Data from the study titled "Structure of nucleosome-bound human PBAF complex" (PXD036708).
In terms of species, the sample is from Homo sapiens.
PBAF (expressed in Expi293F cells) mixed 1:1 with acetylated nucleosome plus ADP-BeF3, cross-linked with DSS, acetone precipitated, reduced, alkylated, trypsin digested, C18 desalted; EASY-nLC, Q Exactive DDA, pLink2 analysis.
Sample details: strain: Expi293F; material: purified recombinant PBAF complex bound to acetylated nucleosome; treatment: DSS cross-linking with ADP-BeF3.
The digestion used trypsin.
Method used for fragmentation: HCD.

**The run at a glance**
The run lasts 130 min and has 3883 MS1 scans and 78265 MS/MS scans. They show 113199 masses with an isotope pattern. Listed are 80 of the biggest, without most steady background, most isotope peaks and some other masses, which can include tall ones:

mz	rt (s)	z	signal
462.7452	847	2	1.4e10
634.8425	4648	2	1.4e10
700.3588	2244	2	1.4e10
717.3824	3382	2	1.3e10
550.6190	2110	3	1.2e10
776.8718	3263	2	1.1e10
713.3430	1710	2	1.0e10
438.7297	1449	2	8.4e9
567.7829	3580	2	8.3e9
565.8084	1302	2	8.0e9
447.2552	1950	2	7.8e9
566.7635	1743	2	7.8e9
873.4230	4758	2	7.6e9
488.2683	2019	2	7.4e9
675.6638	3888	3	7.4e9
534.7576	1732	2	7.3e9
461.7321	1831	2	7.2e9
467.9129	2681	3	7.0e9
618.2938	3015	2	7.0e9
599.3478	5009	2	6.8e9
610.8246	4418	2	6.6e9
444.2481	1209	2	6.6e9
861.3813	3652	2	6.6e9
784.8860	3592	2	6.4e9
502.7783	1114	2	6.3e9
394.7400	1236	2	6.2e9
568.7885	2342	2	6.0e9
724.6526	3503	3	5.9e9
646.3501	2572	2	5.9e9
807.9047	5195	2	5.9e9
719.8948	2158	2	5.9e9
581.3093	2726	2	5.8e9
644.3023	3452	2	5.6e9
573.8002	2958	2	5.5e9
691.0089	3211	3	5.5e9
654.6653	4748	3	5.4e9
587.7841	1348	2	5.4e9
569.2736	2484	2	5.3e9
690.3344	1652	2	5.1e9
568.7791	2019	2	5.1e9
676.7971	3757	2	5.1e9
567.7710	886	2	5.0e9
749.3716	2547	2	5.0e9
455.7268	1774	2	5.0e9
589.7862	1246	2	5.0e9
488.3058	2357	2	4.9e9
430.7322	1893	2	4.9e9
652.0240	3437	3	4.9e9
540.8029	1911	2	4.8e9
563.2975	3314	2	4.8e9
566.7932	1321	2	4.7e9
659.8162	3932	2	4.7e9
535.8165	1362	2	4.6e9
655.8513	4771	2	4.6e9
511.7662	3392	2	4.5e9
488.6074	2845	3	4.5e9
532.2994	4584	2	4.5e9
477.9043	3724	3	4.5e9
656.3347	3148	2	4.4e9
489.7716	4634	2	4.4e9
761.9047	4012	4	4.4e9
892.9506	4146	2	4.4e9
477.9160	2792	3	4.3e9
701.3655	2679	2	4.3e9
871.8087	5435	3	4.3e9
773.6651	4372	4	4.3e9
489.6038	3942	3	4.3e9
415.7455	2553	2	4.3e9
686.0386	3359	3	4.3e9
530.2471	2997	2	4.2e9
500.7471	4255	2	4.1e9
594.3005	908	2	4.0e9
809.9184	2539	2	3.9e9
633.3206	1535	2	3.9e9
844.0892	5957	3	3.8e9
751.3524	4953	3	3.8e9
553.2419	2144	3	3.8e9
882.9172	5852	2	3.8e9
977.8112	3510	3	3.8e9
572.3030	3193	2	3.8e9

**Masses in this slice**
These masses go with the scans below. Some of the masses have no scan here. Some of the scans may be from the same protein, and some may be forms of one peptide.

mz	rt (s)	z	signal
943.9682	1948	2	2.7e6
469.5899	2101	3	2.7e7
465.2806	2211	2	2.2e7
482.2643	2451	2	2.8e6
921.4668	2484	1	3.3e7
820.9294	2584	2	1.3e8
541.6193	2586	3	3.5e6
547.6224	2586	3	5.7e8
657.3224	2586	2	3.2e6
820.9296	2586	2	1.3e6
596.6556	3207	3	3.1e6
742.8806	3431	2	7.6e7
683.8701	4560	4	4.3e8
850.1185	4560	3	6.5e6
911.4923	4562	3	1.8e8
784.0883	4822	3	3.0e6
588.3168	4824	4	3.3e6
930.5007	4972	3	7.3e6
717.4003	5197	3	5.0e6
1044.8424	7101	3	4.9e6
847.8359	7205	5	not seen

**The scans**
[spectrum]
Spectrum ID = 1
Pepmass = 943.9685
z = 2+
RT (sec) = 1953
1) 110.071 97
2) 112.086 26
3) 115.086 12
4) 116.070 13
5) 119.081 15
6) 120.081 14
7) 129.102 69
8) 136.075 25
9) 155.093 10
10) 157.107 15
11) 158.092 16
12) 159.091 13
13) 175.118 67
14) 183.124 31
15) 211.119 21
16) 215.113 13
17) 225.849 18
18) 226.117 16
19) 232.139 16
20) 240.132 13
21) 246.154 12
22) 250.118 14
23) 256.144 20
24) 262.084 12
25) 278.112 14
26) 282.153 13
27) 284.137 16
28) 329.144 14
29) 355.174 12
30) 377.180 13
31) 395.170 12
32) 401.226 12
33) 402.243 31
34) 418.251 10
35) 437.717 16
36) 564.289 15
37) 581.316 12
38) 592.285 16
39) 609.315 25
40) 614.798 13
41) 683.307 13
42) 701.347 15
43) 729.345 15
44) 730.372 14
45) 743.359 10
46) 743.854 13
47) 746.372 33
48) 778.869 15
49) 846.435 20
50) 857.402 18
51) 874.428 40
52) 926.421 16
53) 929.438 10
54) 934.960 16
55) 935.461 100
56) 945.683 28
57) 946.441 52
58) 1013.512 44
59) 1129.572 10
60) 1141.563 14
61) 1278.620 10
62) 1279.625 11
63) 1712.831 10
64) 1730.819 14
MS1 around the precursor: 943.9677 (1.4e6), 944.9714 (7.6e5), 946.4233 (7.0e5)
Marked peaks: y1+ +R (175.118); y2+ +G (232.139); y4+ +AV (402.243); y7+ +AQE (730.372); y9+ +PW (1013.512); y10+ +Q (1141.563); y11+ +H (1278.620); y15+ (1730.819); b5+ (609.315); b6+ +H (746.372); b7+ +Q (874.428); b10++ +PWA (614.798); b12++ +QE (743.359); b13++ +A (778.869); b15+ +VG (1712.831); y1-H2O+ (157.107); y1-NH3+ (158.092); y2-NH3+ (215.113); b2-NH3+ (211.119); b3-NH3+ (282.153); b5-NH3+ (592.285); b6-NH3+ (729.345); b7-NH3+ (857.402); a5+ (581.316); a7+ (846.435); parent-H2O++ (934.960); parent-NH3++ (935.461); internal QP (226.117); internal PW-CO (256.144); internal PW (284.137); internal AQE (329.144); internal PWA (355.174); internal PWAQEA (683.307); immonium H (110.071); immonium R-NH3 (112.086); immonium F (120.081); immonium Y (136.075); immonium W (159.091); y11+ iso1 (1279.625)
Assignment: RAAFYHQPWAQEAVGR (prob. 99%)
Source protein: SWI/SNF-related matrix-associated actin-dependent regulator of chromatin subfamily D member 2 (SMARCD2, Q92925)

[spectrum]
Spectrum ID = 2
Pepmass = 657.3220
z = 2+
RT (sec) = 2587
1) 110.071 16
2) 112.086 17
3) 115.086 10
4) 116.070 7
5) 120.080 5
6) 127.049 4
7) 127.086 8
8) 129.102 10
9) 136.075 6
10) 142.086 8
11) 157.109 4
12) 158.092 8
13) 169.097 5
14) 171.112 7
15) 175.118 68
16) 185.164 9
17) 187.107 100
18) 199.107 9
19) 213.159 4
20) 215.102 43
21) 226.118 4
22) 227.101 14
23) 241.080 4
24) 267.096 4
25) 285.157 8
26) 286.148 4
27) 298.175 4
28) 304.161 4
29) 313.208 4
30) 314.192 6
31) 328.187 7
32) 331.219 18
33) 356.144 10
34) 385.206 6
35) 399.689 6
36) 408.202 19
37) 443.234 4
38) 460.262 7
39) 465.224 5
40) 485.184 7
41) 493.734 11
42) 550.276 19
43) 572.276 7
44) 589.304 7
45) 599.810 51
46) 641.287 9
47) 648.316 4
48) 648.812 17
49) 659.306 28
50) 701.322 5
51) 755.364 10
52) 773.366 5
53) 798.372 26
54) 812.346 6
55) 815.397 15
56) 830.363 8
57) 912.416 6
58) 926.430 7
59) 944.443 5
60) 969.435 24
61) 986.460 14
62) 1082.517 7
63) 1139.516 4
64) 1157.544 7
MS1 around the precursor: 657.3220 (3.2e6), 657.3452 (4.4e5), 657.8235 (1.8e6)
Marked peaks: y1+ +R (175.118); y2+ +R (331.219); y3+ +E (460.262); y4+ +E (589.304); y6+ +PE (815.397); y6++ (408.202); y7++ +N (465.224); y8+ +G (986.460); y8++ (493.734); y9++ +I (550.276); y10++ +V (599.810); b2+ +DV (215.102); b3+ +I (328.187); b4+ +G (385.206); y1-H2O+ (157.109); y1-NH3+ (158.092); y2-H2O+ (313.208); y2-NH3+ (314.192); y3-NH3+ (443.234); y4-NH3+ (572.276); y5-NH3+ (701.322); y6-NH3+ (798.372); y6-NH3++ (399.689); y7-NH3+ (912.416); y8-NH3+ (969.435); y9-NH3+ (1082.517); a2+ (187.107); parent-H2O++ (648.316); parent-NH3++ (648.812); internal IG (171.112); internal VI-CO (185.164); internal PE-CO (199.107); internal VI (213.159); internal PE (227.101); internal IGN (285.157); internal ER (286.148); internal PEE (356.144); internal PEEE (485.184); internal PEEER (641.287); immonium R-NH3 (112.086)
Assignment: DVIGNPEEERR (prob. 99%)
Source protein: SWI/SNF-related matrix-associated actin-dependent regulator of chromatin subfamily D member 2 (SMARCD2, Q92925)

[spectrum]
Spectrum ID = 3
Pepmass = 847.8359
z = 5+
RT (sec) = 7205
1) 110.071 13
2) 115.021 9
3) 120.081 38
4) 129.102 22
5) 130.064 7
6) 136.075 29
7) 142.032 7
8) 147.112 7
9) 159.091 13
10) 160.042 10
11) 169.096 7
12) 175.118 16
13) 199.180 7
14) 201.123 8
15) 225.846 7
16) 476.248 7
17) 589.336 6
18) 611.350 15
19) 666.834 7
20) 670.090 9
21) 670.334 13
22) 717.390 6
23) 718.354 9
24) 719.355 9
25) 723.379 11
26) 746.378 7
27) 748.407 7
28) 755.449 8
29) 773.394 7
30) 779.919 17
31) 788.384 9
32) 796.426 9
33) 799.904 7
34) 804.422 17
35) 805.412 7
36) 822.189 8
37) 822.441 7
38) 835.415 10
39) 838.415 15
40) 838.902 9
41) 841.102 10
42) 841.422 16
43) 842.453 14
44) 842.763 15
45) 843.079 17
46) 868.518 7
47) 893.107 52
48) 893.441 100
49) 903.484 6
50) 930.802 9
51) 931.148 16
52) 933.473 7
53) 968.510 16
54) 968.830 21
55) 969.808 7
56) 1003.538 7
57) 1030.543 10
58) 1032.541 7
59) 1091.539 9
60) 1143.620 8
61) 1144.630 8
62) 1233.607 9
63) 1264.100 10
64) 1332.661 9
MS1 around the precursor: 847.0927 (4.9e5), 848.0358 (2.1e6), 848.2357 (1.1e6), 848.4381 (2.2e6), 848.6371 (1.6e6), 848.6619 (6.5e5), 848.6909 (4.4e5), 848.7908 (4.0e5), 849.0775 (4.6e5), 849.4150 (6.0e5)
Marked peaks: y1+ +R (175.118); y5+ (611.350); y7+ +GQ (796.426); y8+ +H (933.473); y23+++ (893.107); y24+++ +L (930.802); y25+++ +L (968.510); b11+ (1233.607); b12+ +V (1332.661); b12++ (666.834); b13++ +L (723.379); b14++ +L (779.919); immonium H (110.071); immonium Y (136.075); immonium W (159.091); y23+++ iso1 (893.441)
Assignment: LKEGLVEGEDYVLLPAAAWHYLVSWYGLEHGQPPIER (prob. 60%) or none of these (prob. 40%)
Source protein: Ubiquitin carboxyl-terminal hydrolase 11 (USP11, P51784), if the peptide is right

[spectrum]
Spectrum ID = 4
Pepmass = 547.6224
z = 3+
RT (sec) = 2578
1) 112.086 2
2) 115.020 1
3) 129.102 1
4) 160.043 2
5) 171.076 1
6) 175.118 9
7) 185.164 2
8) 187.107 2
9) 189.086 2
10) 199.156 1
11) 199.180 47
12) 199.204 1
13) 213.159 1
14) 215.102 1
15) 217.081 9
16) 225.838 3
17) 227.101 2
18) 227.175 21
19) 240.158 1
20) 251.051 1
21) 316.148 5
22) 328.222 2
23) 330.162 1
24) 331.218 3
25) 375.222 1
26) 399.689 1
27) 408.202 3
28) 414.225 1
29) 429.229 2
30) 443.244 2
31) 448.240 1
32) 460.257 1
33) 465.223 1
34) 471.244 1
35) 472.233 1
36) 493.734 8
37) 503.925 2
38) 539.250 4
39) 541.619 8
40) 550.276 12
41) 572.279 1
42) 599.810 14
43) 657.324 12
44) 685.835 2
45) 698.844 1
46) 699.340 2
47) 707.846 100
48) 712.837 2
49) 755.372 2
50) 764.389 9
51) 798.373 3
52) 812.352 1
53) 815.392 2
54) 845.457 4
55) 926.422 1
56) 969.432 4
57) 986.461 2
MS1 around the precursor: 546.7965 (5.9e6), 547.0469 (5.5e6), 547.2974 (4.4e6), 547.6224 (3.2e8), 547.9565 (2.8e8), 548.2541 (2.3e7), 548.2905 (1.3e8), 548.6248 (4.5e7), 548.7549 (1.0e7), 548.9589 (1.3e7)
Against scan 2, this peptide measures about 327.22 Da heavier. The two peak together, so the shorter may have broken off the longer in the ion source. The peaks in common include that scan's y3+, y6+, y6++, y7++, y8+, y8++, y9++ and y10++.
Marked peaks: y1+ +R (175.118); y2+ +R (331.218); y3+ +E (460.257); y6+ +PEE (815.392); y6++ (408.202); y7++ +N (465.223); y8+ +G (986.461); y8++ (493.734); y9++ +I (550.276); y10++ +V (599.810); y11++ +D (657.324); y12++ +T (707.846); y12+++ (472.233); y13++ +I (764.389); b2+ +II (227.175); b3+ +T (328.222); b4+ +D (443.244); y4-NH3+ (572.279); y6-NH3+ (798.373); y6-NH3++ (399.689); y8-NH3+ (969.432); y12-H2O++ (698.844); y12-NH3++ (699.340); a2+ (199.180); parent-H2O+++ (541.619); internal VI-CO (185.164); internal DV-CO (187.107); internal TD-CO (189.086); internal VI (213.159); internal DV (215.102); internal TD (217.081); internal PE (227.101); internal TDV (316.148); internal ITD (330.162); internal ITDV (429.229); immonium R-NH3 (112.086)
Assignment: IITDVIGNPEEERR (prob. 99%)
Source protein: SWI/SNF-related matrix-associated actin-dependent regulator of chromatin subfamily D member 2 (SMARCD2, Q92925)

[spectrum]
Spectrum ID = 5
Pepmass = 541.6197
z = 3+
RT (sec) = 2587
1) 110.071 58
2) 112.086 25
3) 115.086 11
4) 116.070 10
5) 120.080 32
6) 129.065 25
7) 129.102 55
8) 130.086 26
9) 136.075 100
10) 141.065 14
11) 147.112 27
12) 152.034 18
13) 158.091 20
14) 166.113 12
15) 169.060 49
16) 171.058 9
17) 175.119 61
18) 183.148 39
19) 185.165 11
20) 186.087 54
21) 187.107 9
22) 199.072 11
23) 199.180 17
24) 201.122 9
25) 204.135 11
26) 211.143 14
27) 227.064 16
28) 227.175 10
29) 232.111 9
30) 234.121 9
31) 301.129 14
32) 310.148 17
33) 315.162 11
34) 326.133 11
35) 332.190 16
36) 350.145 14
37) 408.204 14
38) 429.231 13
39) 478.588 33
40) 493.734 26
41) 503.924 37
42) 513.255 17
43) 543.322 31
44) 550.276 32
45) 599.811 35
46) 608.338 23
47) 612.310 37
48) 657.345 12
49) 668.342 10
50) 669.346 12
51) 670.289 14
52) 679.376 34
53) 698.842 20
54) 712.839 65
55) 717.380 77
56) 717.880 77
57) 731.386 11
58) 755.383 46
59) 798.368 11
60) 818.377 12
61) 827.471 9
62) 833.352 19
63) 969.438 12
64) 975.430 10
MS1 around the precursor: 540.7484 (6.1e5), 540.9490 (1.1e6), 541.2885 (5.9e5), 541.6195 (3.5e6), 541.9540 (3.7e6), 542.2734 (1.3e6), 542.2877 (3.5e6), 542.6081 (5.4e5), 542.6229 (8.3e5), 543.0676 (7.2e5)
Marked peaks: y1+ +R (175.119); y2++ +R (166.113); y6++ (408.204); y8++ +GN (493.734); y9++ +I (550.276); y10++ +V (599.811); y12++ +TD[Dehydrated] (698.842); y13++ +I (755.383); y13+++ (503.924); b2+ +II (227.175); y1-NH3+ (158.091); y6-NH3+ (798.368); y8-NH3+ (969.438); a2+ (199.180); immonium R-NH3 (112.086)
Assignment: IITD[Dehydrated]VIGNPEEERR (prob. 50%) or IIT[Dehydrated]DVIGNPEEERR (prob. 40%)
Source protein: SWI/SNF-related matrix-associated actin-dependent regulator of chromatin subfamily D member 2 (SMARCD2, Q92925)

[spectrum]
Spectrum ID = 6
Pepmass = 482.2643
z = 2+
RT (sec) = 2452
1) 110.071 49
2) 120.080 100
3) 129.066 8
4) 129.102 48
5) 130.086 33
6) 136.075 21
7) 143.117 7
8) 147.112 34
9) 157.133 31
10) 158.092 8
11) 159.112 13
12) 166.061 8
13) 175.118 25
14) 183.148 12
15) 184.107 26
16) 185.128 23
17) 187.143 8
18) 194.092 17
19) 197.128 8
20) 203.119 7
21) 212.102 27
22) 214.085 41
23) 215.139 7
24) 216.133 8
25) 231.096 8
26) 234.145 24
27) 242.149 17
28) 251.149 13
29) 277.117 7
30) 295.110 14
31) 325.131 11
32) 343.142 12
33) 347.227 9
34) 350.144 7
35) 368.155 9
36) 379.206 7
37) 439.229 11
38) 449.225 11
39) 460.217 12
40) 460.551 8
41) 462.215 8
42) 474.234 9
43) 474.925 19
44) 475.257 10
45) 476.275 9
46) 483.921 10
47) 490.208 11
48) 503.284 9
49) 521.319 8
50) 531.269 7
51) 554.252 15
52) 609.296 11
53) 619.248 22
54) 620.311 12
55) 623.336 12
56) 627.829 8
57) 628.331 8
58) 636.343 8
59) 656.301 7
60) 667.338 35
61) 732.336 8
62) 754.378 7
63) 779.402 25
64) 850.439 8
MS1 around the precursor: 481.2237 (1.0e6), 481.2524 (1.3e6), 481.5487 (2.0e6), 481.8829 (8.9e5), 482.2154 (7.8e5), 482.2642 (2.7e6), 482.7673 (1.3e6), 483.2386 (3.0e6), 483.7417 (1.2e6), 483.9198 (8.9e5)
Marked peaks: y2+ +PD (231.096); y3+ +H (368.155); y5+ +LQ (609.296); y7+ +GL (779.402); y8+ +A (850.439); b2+ +LA (185.128); b3+ +G (242.149); y3-H2O+ (350.144); a2+ (157.133); immonium H (110.071)
Assignment: LAGLLQHPD (prob. 80%) or none of these (prob. 20%)
Source protein: SWI/SNF-related matrix-associated actin-dependent regulator of chromatin subfamily D member 2 (SMARCD2, Q92925), if the peptide is right

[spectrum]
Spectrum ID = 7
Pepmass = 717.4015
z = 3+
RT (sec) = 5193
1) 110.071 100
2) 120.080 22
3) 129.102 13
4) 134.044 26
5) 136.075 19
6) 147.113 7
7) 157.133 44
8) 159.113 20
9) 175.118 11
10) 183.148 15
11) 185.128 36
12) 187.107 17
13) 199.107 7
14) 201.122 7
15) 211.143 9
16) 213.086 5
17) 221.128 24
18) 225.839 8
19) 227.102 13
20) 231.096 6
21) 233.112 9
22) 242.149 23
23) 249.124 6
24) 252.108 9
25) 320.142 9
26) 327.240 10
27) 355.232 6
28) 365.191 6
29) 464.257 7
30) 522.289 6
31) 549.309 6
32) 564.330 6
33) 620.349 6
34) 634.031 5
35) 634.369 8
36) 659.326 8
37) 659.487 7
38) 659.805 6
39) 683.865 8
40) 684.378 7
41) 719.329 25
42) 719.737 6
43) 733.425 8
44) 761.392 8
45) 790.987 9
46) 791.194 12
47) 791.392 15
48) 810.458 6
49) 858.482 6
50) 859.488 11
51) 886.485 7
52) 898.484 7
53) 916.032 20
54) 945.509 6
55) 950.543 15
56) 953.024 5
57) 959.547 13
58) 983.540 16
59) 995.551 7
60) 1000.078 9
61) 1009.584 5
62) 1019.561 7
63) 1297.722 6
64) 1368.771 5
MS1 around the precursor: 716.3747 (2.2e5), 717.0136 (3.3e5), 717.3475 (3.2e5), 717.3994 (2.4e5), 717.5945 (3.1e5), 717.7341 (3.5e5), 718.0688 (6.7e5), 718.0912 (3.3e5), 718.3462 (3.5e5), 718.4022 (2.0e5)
Marked peaks: y1+ +D (134.044); y2+ +V (233.112); y3+ +S (320.142); y9+ (995.551); y16++ (898.484); y18++ +GL (983.540); b2+ +LA (185.128); b3+ +G (242.149); b4+ +L (355.232); b7+ +LQH (733.425); b9+ +PD (945.509); b16++ (859.488); b17++ +I (916.032); b18++ +S (959.547); b9-H2O++ (464.257); b18-H2O++ (950.543); b19-H2O++ (1000.078); a2+ (157.133); a4+ (327.240); internal SV-CO (159.113); internal PI-CO (183.148); internal SV (187.107); internal IS (201.122); internal PI (211.143); internal PD (213.086); internal NH (252.108); internal INH (365.191); internal PDPIV (522.289); immonium H (110.071)
Assignment: LAGLLQHPDPIVINHVISVD (prob. 99%)
Source protein: SWI/SNF-related matrix-associated actin-dependent regulator of chromatin subfamily D member 2 (SMARCD2, Q92925)

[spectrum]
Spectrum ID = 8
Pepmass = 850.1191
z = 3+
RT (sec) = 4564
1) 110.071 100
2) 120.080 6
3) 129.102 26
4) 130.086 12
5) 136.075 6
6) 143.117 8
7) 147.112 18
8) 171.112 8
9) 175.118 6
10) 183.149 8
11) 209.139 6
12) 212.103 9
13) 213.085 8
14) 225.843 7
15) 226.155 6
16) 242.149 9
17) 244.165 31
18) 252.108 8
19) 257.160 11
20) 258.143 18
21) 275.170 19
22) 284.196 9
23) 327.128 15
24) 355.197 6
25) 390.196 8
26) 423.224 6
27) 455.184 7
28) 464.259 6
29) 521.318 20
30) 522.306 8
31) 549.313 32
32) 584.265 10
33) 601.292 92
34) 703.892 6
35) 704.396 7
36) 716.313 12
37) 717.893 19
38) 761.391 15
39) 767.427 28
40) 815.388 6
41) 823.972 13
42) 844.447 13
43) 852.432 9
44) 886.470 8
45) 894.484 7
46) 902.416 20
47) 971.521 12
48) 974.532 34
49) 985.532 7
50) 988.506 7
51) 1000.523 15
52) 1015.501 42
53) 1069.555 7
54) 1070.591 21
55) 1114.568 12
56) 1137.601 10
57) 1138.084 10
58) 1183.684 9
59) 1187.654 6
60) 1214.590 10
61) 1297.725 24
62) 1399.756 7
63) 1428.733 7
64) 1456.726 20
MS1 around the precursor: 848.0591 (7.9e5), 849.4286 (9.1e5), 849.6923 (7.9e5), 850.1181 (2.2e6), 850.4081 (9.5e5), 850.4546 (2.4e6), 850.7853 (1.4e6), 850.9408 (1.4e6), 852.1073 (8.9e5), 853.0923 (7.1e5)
Marked peaks: y1+ +K (147.112); y2+ +Q (275.170); y3+ +D (390.196); y5+ +PN (601.292); y6+ +D (716.313); y7+ +V (815.388); y8+ +S (902.416); y9+ +I (1015.501); y10+ +V (1114.568); y16++ (894.484); y18++ +PD (1000.523); b2+ +GL (171.112); b3+ +L (284.196); b5+ +QH (549.313); b7+ +PD (761.391); b9+ +PI (971.521); b10+ +V (1070.591); b11+ +I (1183.684); b12+ +N (1297.725); b13++ +H (717.893); b14++ +V (767.427); b15++ +I (823.972); b18++ +SVD (974.532); b21++ +PND (1137.601); y1-H2O+ (129.102); y1-NH3+ (130.086); y2-H2O+ (257.160); y2-NH3+ (258.143); y5-NH3+ (584.265); a2+ (143.117); a5+ (521.318); parent-NH3+++ (844.447); internal PN (212.103); internal PD (213.085); internal LQ (242.149); internal NH (252.108); internal DPN (327.128); internal PDPI (423.224); internal PNDQ (455.184); internal VINH (464.259); immonium H (110.071)
Assignment: GLLQHPDPIVINHVISVDPNDQK (prob. 99%)
Source protein: SWI/SNF-related matrix-associated actin-dependent regulator of chromatin subfamily D member 2 (SMARCD2, Q92925)

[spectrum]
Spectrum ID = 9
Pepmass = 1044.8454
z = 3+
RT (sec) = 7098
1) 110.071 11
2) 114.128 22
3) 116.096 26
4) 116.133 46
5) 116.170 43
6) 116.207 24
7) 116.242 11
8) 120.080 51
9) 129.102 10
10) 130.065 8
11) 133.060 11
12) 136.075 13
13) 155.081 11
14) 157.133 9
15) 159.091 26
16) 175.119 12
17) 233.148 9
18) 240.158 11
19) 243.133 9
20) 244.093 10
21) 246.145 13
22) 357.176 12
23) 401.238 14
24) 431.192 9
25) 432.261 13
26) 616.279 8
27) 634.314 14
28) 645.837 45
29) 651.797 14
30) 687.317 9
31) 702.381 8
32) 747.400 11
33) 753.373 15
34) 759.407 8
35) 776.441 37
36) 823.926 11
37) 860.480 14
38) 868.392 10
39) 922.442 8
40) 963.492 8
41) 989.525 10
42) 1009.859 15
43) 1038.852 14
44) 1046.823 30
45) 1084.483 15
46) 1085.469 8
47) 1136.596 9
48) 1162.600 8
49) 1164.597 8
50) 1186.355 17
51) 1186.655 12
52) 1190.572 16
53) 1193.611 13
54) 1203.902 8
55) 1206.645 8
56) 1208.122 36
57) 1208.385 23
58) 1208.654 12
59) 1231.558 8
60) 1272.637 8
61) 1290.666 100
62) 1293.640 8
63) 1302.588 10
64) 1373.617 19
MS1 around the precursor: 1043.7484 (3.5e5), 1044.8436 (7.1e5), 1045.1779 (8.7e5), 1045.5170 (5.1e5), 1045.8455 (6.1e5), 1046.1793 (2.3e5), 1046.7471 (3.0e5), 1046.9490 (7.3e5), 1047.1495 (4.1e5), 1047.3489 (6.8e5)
Marked peaks: no assignments
Assignment: not identified

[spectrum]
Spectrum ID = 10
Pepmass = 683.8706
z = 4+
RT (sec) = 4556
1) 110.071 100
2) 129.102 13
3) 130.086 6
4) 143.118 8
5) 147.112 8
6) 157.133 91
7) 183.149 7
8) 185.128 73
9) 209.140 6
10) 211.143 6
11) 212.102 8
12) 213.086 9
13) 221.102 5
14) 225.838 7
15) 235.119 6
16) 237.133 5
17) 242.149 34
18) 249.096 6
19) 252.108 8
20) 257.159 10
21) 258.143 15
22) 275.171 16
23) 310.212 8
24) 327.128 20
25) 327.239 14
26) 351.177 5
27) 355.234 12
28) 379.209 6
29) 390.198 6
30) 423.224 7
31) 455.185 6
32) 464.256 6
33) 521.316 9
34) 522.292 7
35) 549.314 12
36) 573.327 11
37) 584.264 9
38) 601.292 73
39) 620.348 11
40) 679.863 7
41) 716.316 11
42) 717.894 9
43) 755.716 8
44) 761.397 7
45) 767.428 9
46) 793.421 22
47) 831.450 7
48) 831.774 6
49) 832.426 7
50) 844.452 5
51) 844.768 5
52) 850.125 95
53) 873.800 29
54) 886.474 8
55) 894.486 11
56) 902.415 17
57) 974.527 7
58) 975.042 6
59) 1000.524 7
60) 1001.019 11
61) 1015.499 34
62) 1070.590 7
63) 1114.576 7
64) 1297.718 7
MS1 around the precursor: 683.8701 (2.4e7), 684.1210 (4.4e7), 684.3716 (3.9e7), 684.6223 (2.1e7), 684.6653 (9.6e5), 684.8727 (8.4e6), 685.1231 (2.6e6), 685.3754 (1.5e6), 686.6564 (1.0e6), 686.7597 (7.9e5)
Relative to scan 8, this peptide measures about 184.12 Da heavier. The two peak together, so the shorter may have broken off the longer in the ion source. The peaks in common include that scan's y3+, y5+, y6+, y8+, y9+, y10+, y16++ and y18++. Moved by the same mass: scan 8's b2+ to 355.234 (b4+ here).
Marked peaks: y1+ +K (147.112); y2+ +Q (275.171); y3+ +D (390.198); y5+ +PN (601.292); y6+ +D (716.316); y8+ +SV (902.415); y9+ +I (1015.499); y10+ +V (1114.576); y16++ (894.486); y18++ +PD (1000.524); y20+++ +QH (755.716); y21+++ +L (793.421); y23+++ +GL (850.125); y24+++ +A (873.800); b2+ +LA (185.128); b3+ +G (242.149); b4+ +L (355.234); b16+++ (573.327); y1-H2O+ (129.102); y1-NH3+ (130.086); y2-H2O+ (257.159); y2-NH3+ (258.143); y5-NH3+ (584.264); b9-H2O++ (464.256); a2+ (157.133); a4+ (327.239); internal PI-CO (183.149); internal HV-CO (209.140); internal PI (211.143); internal PN (212.102); internal PD (213.086); internal HP (235.119); internal HV (237.133); internal NH (252.108); internal PIV (310.212); internal DPN (327.128); internal NHV (351.177); internal LQH (379.209); internal PDPI (423.224); internal PNDQ (455.185); internal PDPIV (522.292); immonium H (110.071); y18++ iso1 (1001.019)
Assignment: LAGLLQHPDPIVINHVISVDPNDQK (prob. 99%)
Source protein: SWI/SNF-related matrix-associated actin-dependent regulator of chromatin subfamily D member 2 (SMARCD2, Q92925)

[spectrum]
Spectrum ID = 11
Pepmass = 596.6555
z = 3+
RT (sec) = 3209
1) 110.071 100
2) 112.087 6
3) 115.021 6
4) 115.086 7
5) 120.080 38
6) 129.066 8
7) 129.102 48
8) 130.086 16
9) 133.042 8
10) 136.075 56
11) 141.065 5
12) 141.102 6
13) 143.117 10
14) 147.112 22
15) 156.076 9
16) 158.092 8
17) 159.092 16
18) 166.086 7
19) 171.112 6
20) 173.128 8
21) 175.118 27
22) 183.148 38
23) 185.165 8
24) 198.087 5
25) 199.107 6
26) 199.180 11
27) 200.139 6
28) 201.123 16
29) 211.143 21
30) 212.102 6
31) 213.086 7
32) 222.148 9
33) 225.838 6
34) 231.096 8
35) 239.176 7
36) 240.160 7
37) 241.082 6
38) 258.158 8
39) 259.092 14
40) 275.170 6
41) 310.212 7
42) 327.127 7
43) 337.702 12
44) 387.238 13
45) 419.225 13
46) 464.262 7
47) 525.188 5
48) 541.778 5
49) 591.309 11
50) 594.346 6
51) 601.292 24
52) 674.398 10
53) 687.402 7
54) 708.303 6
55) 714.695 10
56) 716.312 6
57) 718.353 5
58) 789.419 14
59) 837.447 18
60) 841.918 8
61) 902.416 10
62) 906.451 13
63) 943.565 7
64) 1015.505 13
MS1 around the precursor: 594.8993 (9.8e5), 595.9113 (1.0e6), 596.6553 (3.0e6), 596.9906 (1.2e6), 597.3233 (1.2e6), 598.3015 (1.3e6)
Against scan 8, the neutral mass is about 760.39 Da lighter. Shared peaks include that scan's y1+, y2+, y5+, y6+, y8+ and y9+. Moved by the same mass, divided by the ion's charge: that scan's b13++ to 337.702 (b6++ here), b14++ to 387.238 (b7++ here), b18++ to 594.346 (b11++ here).
Marked peaks: y1+ +K (147.112); y2+ +Q (275.170); y5+ +PND (601.292); y6+ +D (716.312); y8+ +SV (902.416); y9+ +I (1015.505); y14++ (789.419); b2+ +PI (211.143); b3+ +V (310.212); b6+ +INH (674.398); b6++ (337.702); b7++ +V (387.238); b11++ (594.346); y1-H2O+ (129.102); y1-NH3+ (130.086); y15-NH3++ (837.447); a2+ (183.148); internal DPN (327.127); internal VINH (464.262); immonium H (110.071)
Assignment: PIVINHVISVDPNDQK (prob. 99%)
Source protein: SWI/SNF-related matrix-associated actin-dependent regulator of chromatin subfamily D member 2 (SMARCD2, Q92925)

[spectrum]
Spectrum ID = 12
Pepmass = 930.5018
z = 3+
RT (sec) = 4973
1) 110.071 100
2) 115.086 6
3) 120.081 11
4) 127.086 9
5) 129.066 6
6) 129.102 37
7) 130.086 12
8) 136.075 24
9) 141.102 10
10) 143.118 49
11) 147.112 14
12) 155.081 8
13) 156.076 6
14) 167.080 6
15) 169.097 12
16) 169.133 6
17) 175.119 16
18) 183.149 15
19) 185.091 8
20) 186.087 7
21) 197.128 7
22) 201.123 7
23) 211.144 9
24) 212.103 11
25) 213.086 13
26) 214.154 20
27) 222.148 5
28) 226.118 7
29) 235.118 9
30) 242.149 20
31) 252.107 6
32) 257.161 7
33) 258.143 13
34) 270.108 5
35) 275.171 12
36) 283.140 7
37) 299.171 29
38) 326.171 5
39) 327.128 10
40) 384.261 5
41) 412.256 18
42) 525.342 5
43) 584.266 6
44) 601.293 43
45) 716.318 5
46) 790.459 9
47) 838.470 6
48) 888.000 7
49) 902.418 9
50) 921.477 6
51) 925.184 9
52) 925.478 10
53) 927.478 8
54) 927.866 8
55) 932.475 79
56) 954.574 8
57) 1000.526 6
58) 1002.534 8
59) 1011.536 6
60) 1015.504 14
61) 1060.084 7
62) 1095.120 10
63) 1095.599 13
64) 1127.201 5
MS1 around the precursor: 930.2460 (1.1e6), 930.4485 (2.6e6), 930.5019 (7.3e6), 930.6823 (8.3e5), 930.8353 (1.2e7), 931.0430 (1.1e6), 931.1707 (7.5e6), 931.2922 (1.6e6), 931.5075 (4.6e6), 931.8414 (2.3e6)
Against scan 10, this peptide measures about 57.03 Da heavier. Shared peaks include scan 10's y1+, y2+, y5+, y6+, y8+, y9+ and y18++. Shifted by that mass: scan 10's b3+ to 299.171, b4+ to 412.256.
Marked peaks: y1+ +K (147.112); y2+ +Q (275.171); y5+ +PND (601.293); y6+ +D (716.318); y8+ +SV (902.418); y9+ +I (1015.504); y18++ (1000.526); b2+ +[Carbamidomethyl]-LA (242.149); b3+ +G (299.171); b4+ +L (412.256); b5+ +L (525.342); b7+ +QH (790.459); b9+ +PD (1002.534); b15++ (838.470); b16++ +V (888.000); y1-H2O+ (129.102); y1-NH3+ (130.086); y2-H2O+ (257.161); y2-NH3+ (258.143); y5-NH3+ (584.266); a1+ (143.118); a2+ (214.154); a4+ (384.261); internal AG (129.066); internal PI-CO (183.149); internal PD-CO (185.091); internal IS (201.123); internal PI (211.144); internal PN (212.103); internal PD (213.086); internal HP (235.118); internal NH (252.107); internal DPI (326.171); internal DPN (327.128); immonium H (110.071)
Assignment: [Carbamidomethyl]-LAGLLQHPDPIVINHVISVDPNDQK (prob. 70%) or none of these (prob. 30%)
Source protein: SWI/SNF-related matrix-associated actin-dependent regulator of chromatin subfamily D member 2 (SMARCD2, Q92925), if the peptide is right

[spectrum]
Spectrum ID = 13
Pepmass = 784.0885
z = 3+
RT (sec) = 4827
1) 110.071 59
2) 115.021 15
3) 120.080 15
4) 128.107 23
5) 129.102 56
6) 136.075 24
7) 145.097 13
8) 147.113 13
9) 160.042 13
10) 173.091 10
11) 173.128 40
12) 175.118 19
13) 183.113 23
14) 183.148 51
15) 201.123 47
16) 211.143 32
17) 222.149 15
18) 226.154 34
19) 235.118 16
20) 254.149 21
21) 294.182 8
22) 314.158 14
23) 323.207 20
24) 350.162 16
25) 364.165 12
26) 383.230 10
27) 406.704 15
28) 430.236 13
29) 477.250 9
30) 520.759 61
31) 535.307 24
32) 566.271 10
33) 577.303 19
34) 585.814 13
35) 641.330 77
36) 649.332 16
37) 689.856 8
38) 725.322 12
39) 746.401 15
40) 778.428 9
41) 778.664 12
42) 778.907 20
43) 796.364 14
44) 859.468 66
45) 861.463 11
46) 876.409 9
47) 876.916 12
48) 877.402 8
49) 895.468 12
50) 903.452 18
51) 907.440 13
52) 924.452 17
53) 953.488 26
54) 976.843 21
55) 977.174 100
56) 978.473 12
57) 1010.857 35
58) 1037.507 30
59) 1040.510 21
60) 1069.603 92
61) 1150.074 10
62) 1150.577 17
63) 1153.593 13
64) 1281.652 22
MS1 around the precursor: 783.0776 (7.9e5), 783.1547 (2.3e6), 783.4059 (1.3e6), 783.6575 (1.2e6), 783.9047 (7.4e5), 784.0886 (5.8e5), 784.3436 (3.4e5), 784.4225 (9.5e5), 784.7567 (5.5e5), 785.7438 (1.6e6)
Marked peaks: y1+ +K (147.113); y3+ +GC[Carbamidomethyl] (364.165); y4+ +L (477.250); y6+ +TA (649.332); y8+ +PI (859.468); y8++ (430.236); y10+ +PL (1069.603); y10++ (535.307); b2+ +HP (235.118); b6++ (350.162); b7++ +L (406.704); b9+ +LD (1040.510); b9++ (520.759); b10+ +L (1153.593); b10++ (577.303); b11+ +Q (1281.652); b11++ (641.330); b12++ +P (689.856); b13++ +L (746.401); y1-H2O+ (129.102); b3-H2O+ (314.158); internal PITA (383.230); immonium H (110.071)
Assignment: HPPHTELLDLQPLPITALGC[Carbamidomethyl]K (prob. 99%)
Source protein: Activating signal cointegrator 1 complex subunit 3 (ASCC3, Q8N3C0)

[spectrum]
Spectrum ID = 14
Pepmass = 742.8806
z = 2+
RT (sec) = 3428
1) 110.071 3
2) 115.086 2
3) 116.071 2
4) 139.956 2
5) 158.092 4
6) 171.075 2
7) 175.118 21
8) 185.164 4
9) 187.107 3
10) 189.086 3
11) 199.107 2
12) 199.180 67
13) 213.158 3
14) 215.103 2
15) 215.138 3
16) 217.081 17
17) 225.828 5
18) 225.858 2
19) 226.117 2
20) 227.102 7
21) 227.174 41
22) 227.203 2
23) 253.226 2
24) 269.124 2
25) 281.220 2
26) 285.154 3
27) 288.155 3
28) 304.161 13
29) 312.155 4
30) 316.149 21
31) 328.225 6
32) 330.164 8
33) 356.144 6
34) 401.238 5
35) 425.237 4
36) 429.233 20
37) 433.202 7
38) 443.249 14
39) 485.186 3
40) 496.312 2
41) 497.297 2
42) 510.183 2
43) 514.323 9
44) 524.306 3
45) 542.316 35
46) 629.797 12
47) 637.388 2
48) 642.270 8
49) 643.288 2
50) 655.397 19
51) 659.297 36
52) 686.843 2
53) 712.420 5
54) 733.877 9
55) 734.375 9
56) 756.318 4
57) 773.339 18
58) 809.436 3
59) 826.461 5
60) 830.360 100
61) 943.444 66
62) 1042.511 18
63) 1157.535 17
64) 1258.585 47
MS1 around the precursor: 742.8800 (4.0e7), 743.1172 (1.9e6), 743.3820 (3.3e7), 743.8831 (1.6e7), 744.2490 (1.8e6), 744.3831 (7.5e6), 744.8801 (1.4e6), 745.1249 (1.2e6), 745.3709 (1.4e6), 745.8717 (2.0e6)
Compared with scan 4, the neutral mass is about 156.10 Da lighter. The peaks in common include that scan's b2+, b3+, b4+ and y1+. Shifted by that mass, divided by the ion's charge: that scan's y3+ to 304.161 (y2+ here), y6+ to 659.297 (y5+ here), y8+ to 830.360 (y7+ here), y12++ to 629.797 (y11++ here).
Marked peaks: y1+ +R (175.118); y2+ +E (304.161); y3+ +E (433.202); y5+ +PE (659.297); y6+ +N (773.339); y7+ +G (830.360); y8+ +I (943.444); y9+ +V (1042.511); y10+ +D (1157.535); y11+ +T (1258.585); y11++ (629.797); b2+ +II (227.174); b3+ +T (328.225); b4+ +D (443.249); b5+ +V (542.316); b6+ +I (655.397); b7+ +G (712.420); b8+ +N (826.461); y1-NH3+ (158.092); y5-NH3+ (642.270); y6-NH3+ (756.318); b4-H2O+ (425.237); b5-H2O+ (524.306); b6-H2O+ (637.388); b8-NH3+ (809.436); a2+ (199.180); a5+ (514.323); parent-H2O++ (733.877); internal VI-CO (185.164); internal DV-CO (187.107); internal TD-CO (189.086); internal PE-CO (199.107); internal VI (213.158); internal DV (215.103); internal IT (215.138); internal TD (217.081); internal PE (227.102); internal GNP (269.124); internal IGN (285.154); internal ITD-H2O (312.155); internal TDV (316.149); internal ITD (330.164); internal PEE (356.144); internal ITDV (429.233); internal PEEE (485.186); parent-H2O++ iso1 (734.375)
Assignment: IITDVIGNPEEER (prob. 99%)
Source protein: SWI/SNF-related matrix-associated actin-dependent regulator of chromatin subfamily D member 2 (SMARCD2, Q92925)

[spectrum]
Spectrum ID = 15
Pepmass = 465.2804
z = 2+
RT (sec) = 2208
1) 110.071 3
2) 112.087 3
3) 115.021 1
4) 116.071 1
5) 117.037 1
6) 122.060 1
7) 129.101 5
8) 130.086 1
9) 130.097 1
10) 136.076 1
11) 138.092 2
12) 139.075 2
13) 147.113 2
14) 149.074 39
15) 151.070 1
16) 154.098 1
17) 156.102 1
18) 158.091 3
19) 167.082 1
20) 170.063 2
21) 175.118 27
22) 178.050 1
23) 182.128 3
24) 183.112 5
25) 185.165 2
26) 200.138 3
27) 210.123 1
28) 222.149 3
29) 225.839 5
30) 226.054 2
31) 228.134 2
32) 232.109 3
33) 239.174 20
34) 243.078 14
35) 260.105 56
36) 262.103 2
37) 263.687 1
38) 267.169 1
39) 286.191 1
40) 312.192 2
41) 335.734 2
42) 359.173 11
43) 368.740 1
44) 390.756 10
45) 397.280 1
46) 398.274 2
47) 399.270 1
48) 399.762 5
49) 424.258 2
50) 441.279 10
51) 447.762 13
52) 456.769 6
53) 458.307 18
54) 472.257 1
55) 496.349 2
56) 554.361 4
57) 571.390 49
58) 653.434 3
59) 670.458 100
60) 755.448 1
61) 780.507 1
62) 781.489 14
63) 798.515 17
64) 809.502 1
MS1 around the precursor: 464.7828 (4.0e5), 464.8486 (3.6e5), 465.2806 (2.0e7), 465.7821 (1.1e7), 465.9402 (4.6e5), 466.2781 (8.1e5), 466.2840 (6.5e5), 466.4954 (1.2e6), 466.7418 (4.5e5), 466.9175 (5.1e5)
Marked peaks: y1+ +R (175.118); y4+ +VAL (458.307); y5+ +L (571.390); y6+ +V (670.458); y6++ (335.734); b2+ +C[Carbamidomethyl]V (260.105); b3+ +V (359.173); b4+ +L (472.257); b7+ +VAL (755.448); y1-NH3+ (158.091); y4-NH3+ (441.279); y5-NH3+ (554.361); y6-NH3+ (653.434); a2+ (232.109); parent-NH3++ (456.769); internal LVAL (397.280); immonium R-NH3 (112.087)
Assignment: C[Carbamidomethyl]VVLVALR (prob. 90%)
Source protein: SET domain-containing protein 9 (SETD9, Q8NE22)

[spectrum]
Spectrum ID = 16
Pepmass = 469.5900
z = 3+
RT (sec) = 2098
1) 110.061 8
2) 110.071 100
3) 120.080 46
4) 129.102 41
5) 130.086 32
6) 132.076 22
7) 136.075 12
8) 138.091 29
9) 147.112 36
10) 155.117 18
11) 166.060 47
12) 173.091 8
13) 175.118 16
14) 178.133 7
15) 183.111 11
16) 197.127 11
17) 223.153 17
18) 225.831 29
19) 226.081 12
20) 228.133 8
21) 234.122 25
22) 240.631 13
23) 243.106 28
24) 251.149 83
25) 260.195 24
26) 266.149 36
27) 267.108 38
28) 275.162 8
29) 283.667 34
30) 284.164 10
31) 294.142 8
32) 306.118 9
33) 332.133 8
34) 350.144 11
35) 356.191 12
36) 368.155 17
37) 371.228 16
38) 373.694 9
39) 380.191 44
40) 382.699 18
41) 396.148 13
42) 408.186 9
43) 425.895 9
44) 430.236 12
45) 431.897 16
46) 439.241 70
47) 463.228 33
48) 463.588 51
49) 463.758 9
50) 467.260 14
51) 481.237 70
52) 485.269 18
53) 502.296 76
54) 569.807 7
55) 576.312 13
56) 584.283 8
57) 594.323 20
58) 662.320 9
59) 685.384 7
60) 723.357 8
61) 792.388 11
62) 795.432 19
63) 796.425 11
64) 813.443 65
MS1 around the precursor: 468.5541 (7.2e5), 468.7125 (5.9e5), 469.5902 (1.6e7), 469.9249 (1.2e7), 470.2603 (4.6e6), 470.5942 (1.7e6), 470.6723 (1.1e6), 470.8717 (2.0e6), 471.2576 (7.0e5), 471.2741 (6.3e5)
Marked peaks: y1+ +K (147.112); y2+ +L (260.195); y4+ +NQ (502.296); y7+ +ES[Dehydrated]I (813.443); y11+++ (431.897); b2+ +IH (251.149); b3+ +E (380.191); b4+ +T (481.237); b5+ +I (594.323); b6+ +E (723.357); b7+ +S[Dehydrated] (792.388); y1-H2O+ (129.102); y1-NH3+ (130.086); y3-NH3+ (371.228); y4-NH3+ (485.269); y7-H2O+ (795.432); y7-NH3+ (796.425); y10-H2O++ (569.807); b4-H2O+ (463.228); b5-H2O+ (576.312); a2+ (223.153); parent-H2O+++ (463.588); internal S[Dehydrated]I-CO (155.117); internal S[Dehydrated]I (183.111); internal IN (228.133); internal NQ (243.106); internal HE (267.108); internal HET-H2O (350.144); internal INQ (356.191); internal HET (368.155); immonium H (110.071)
Assignment: IHETIES[Dehydrated]INQLK (prob. 65%) or IHETIE[Dehydrated]SINQLK (prob. 25%)
Source protein: SWI/SNF-related matrix-associated actin-dependent regulator of chromatin subfamily D member 2 (SMARCD2, Q92925) (or a close relative)

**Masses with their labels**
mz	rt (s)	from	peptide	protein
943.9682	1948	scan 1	RAAFYHQPWAQEAVGR	SMARCD2
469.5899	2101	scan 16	IHETIES[Dehydrated]INQLK (site uncertain)	SMARCD2 (or a close relative)
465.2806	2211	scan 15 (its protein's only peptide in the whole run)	C[Carbamidomethyl]VVLVALR	SETD9 (rests on one peptide)
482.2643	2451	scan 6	LAGLLQHPD (uncertain)	SMARCD2, if the peptide is right
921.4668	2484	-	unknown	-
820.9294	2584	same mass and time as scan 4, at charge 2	IITDVIGNPEEERR	SMARCD2
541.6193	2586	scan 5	IITD[Dehydrated]VIGNPEEERR (site uncertain)	SMARCD2
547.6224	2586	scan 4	IITDVIGNPEEERR	SMARCD2
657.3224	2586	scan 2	DVIGNPEEERR	SMARCD2
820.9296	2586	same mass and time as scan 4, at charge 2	IITDVIGNPEEERR	SMARCD2
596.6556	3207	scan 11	PIVINHVISVDPNDQK	SMARCD2
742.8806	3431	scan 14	IITDVIGNPEEER	SMARCD2
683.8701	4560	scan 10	LAGLLQHPDPIVINHVISVDPNDQK	SMARCD2
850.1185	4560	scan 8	GLLQHPDPIVINHVISVDPNDQK	SMARCD2
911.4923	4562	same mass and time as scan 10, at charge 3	LAGLLQHPDPIVINHVISVDPNDQK	SMARCD2
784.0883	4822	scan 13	HPPHTELLDLQPLPITALGC[Carbamidomethyl]K	ASCC3
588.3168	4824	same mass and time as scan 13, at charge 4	HPPHTELLDLQPLPITALGC[Carbamidomethyl]K	ASCC3
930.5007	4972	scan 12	[Carbamidomethyl]-LAGLLQHPDPIVINHVISVDPNDQK (uncertain)	SMARCD2, if the peptide is right
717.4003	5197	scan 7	LAGLLQHPDPIVINHVISVD	SMARCD2
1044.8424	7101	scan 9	unknown	-
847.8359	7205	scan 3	LKEGLVEGEDYVLLPAAAWHYLVSWYGLEHGQPPIER (uncertain)	USP11, if the peptide is right

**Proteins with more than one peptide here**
- Scans 1, 2, 4, 5, 7, 8, 10, 11, 14 and 16: 9 peptides of SWI/SNF-related matrix-associated actin-dependent regulator of chromatin subfamily D member 2 (SMARCD2, Q92925). These scans cover residues 377-401, 440-451 and 481-509 of its 531 residues. 1 of the peptides could also come from a close relative. Scans 6 and 12 may belong here too.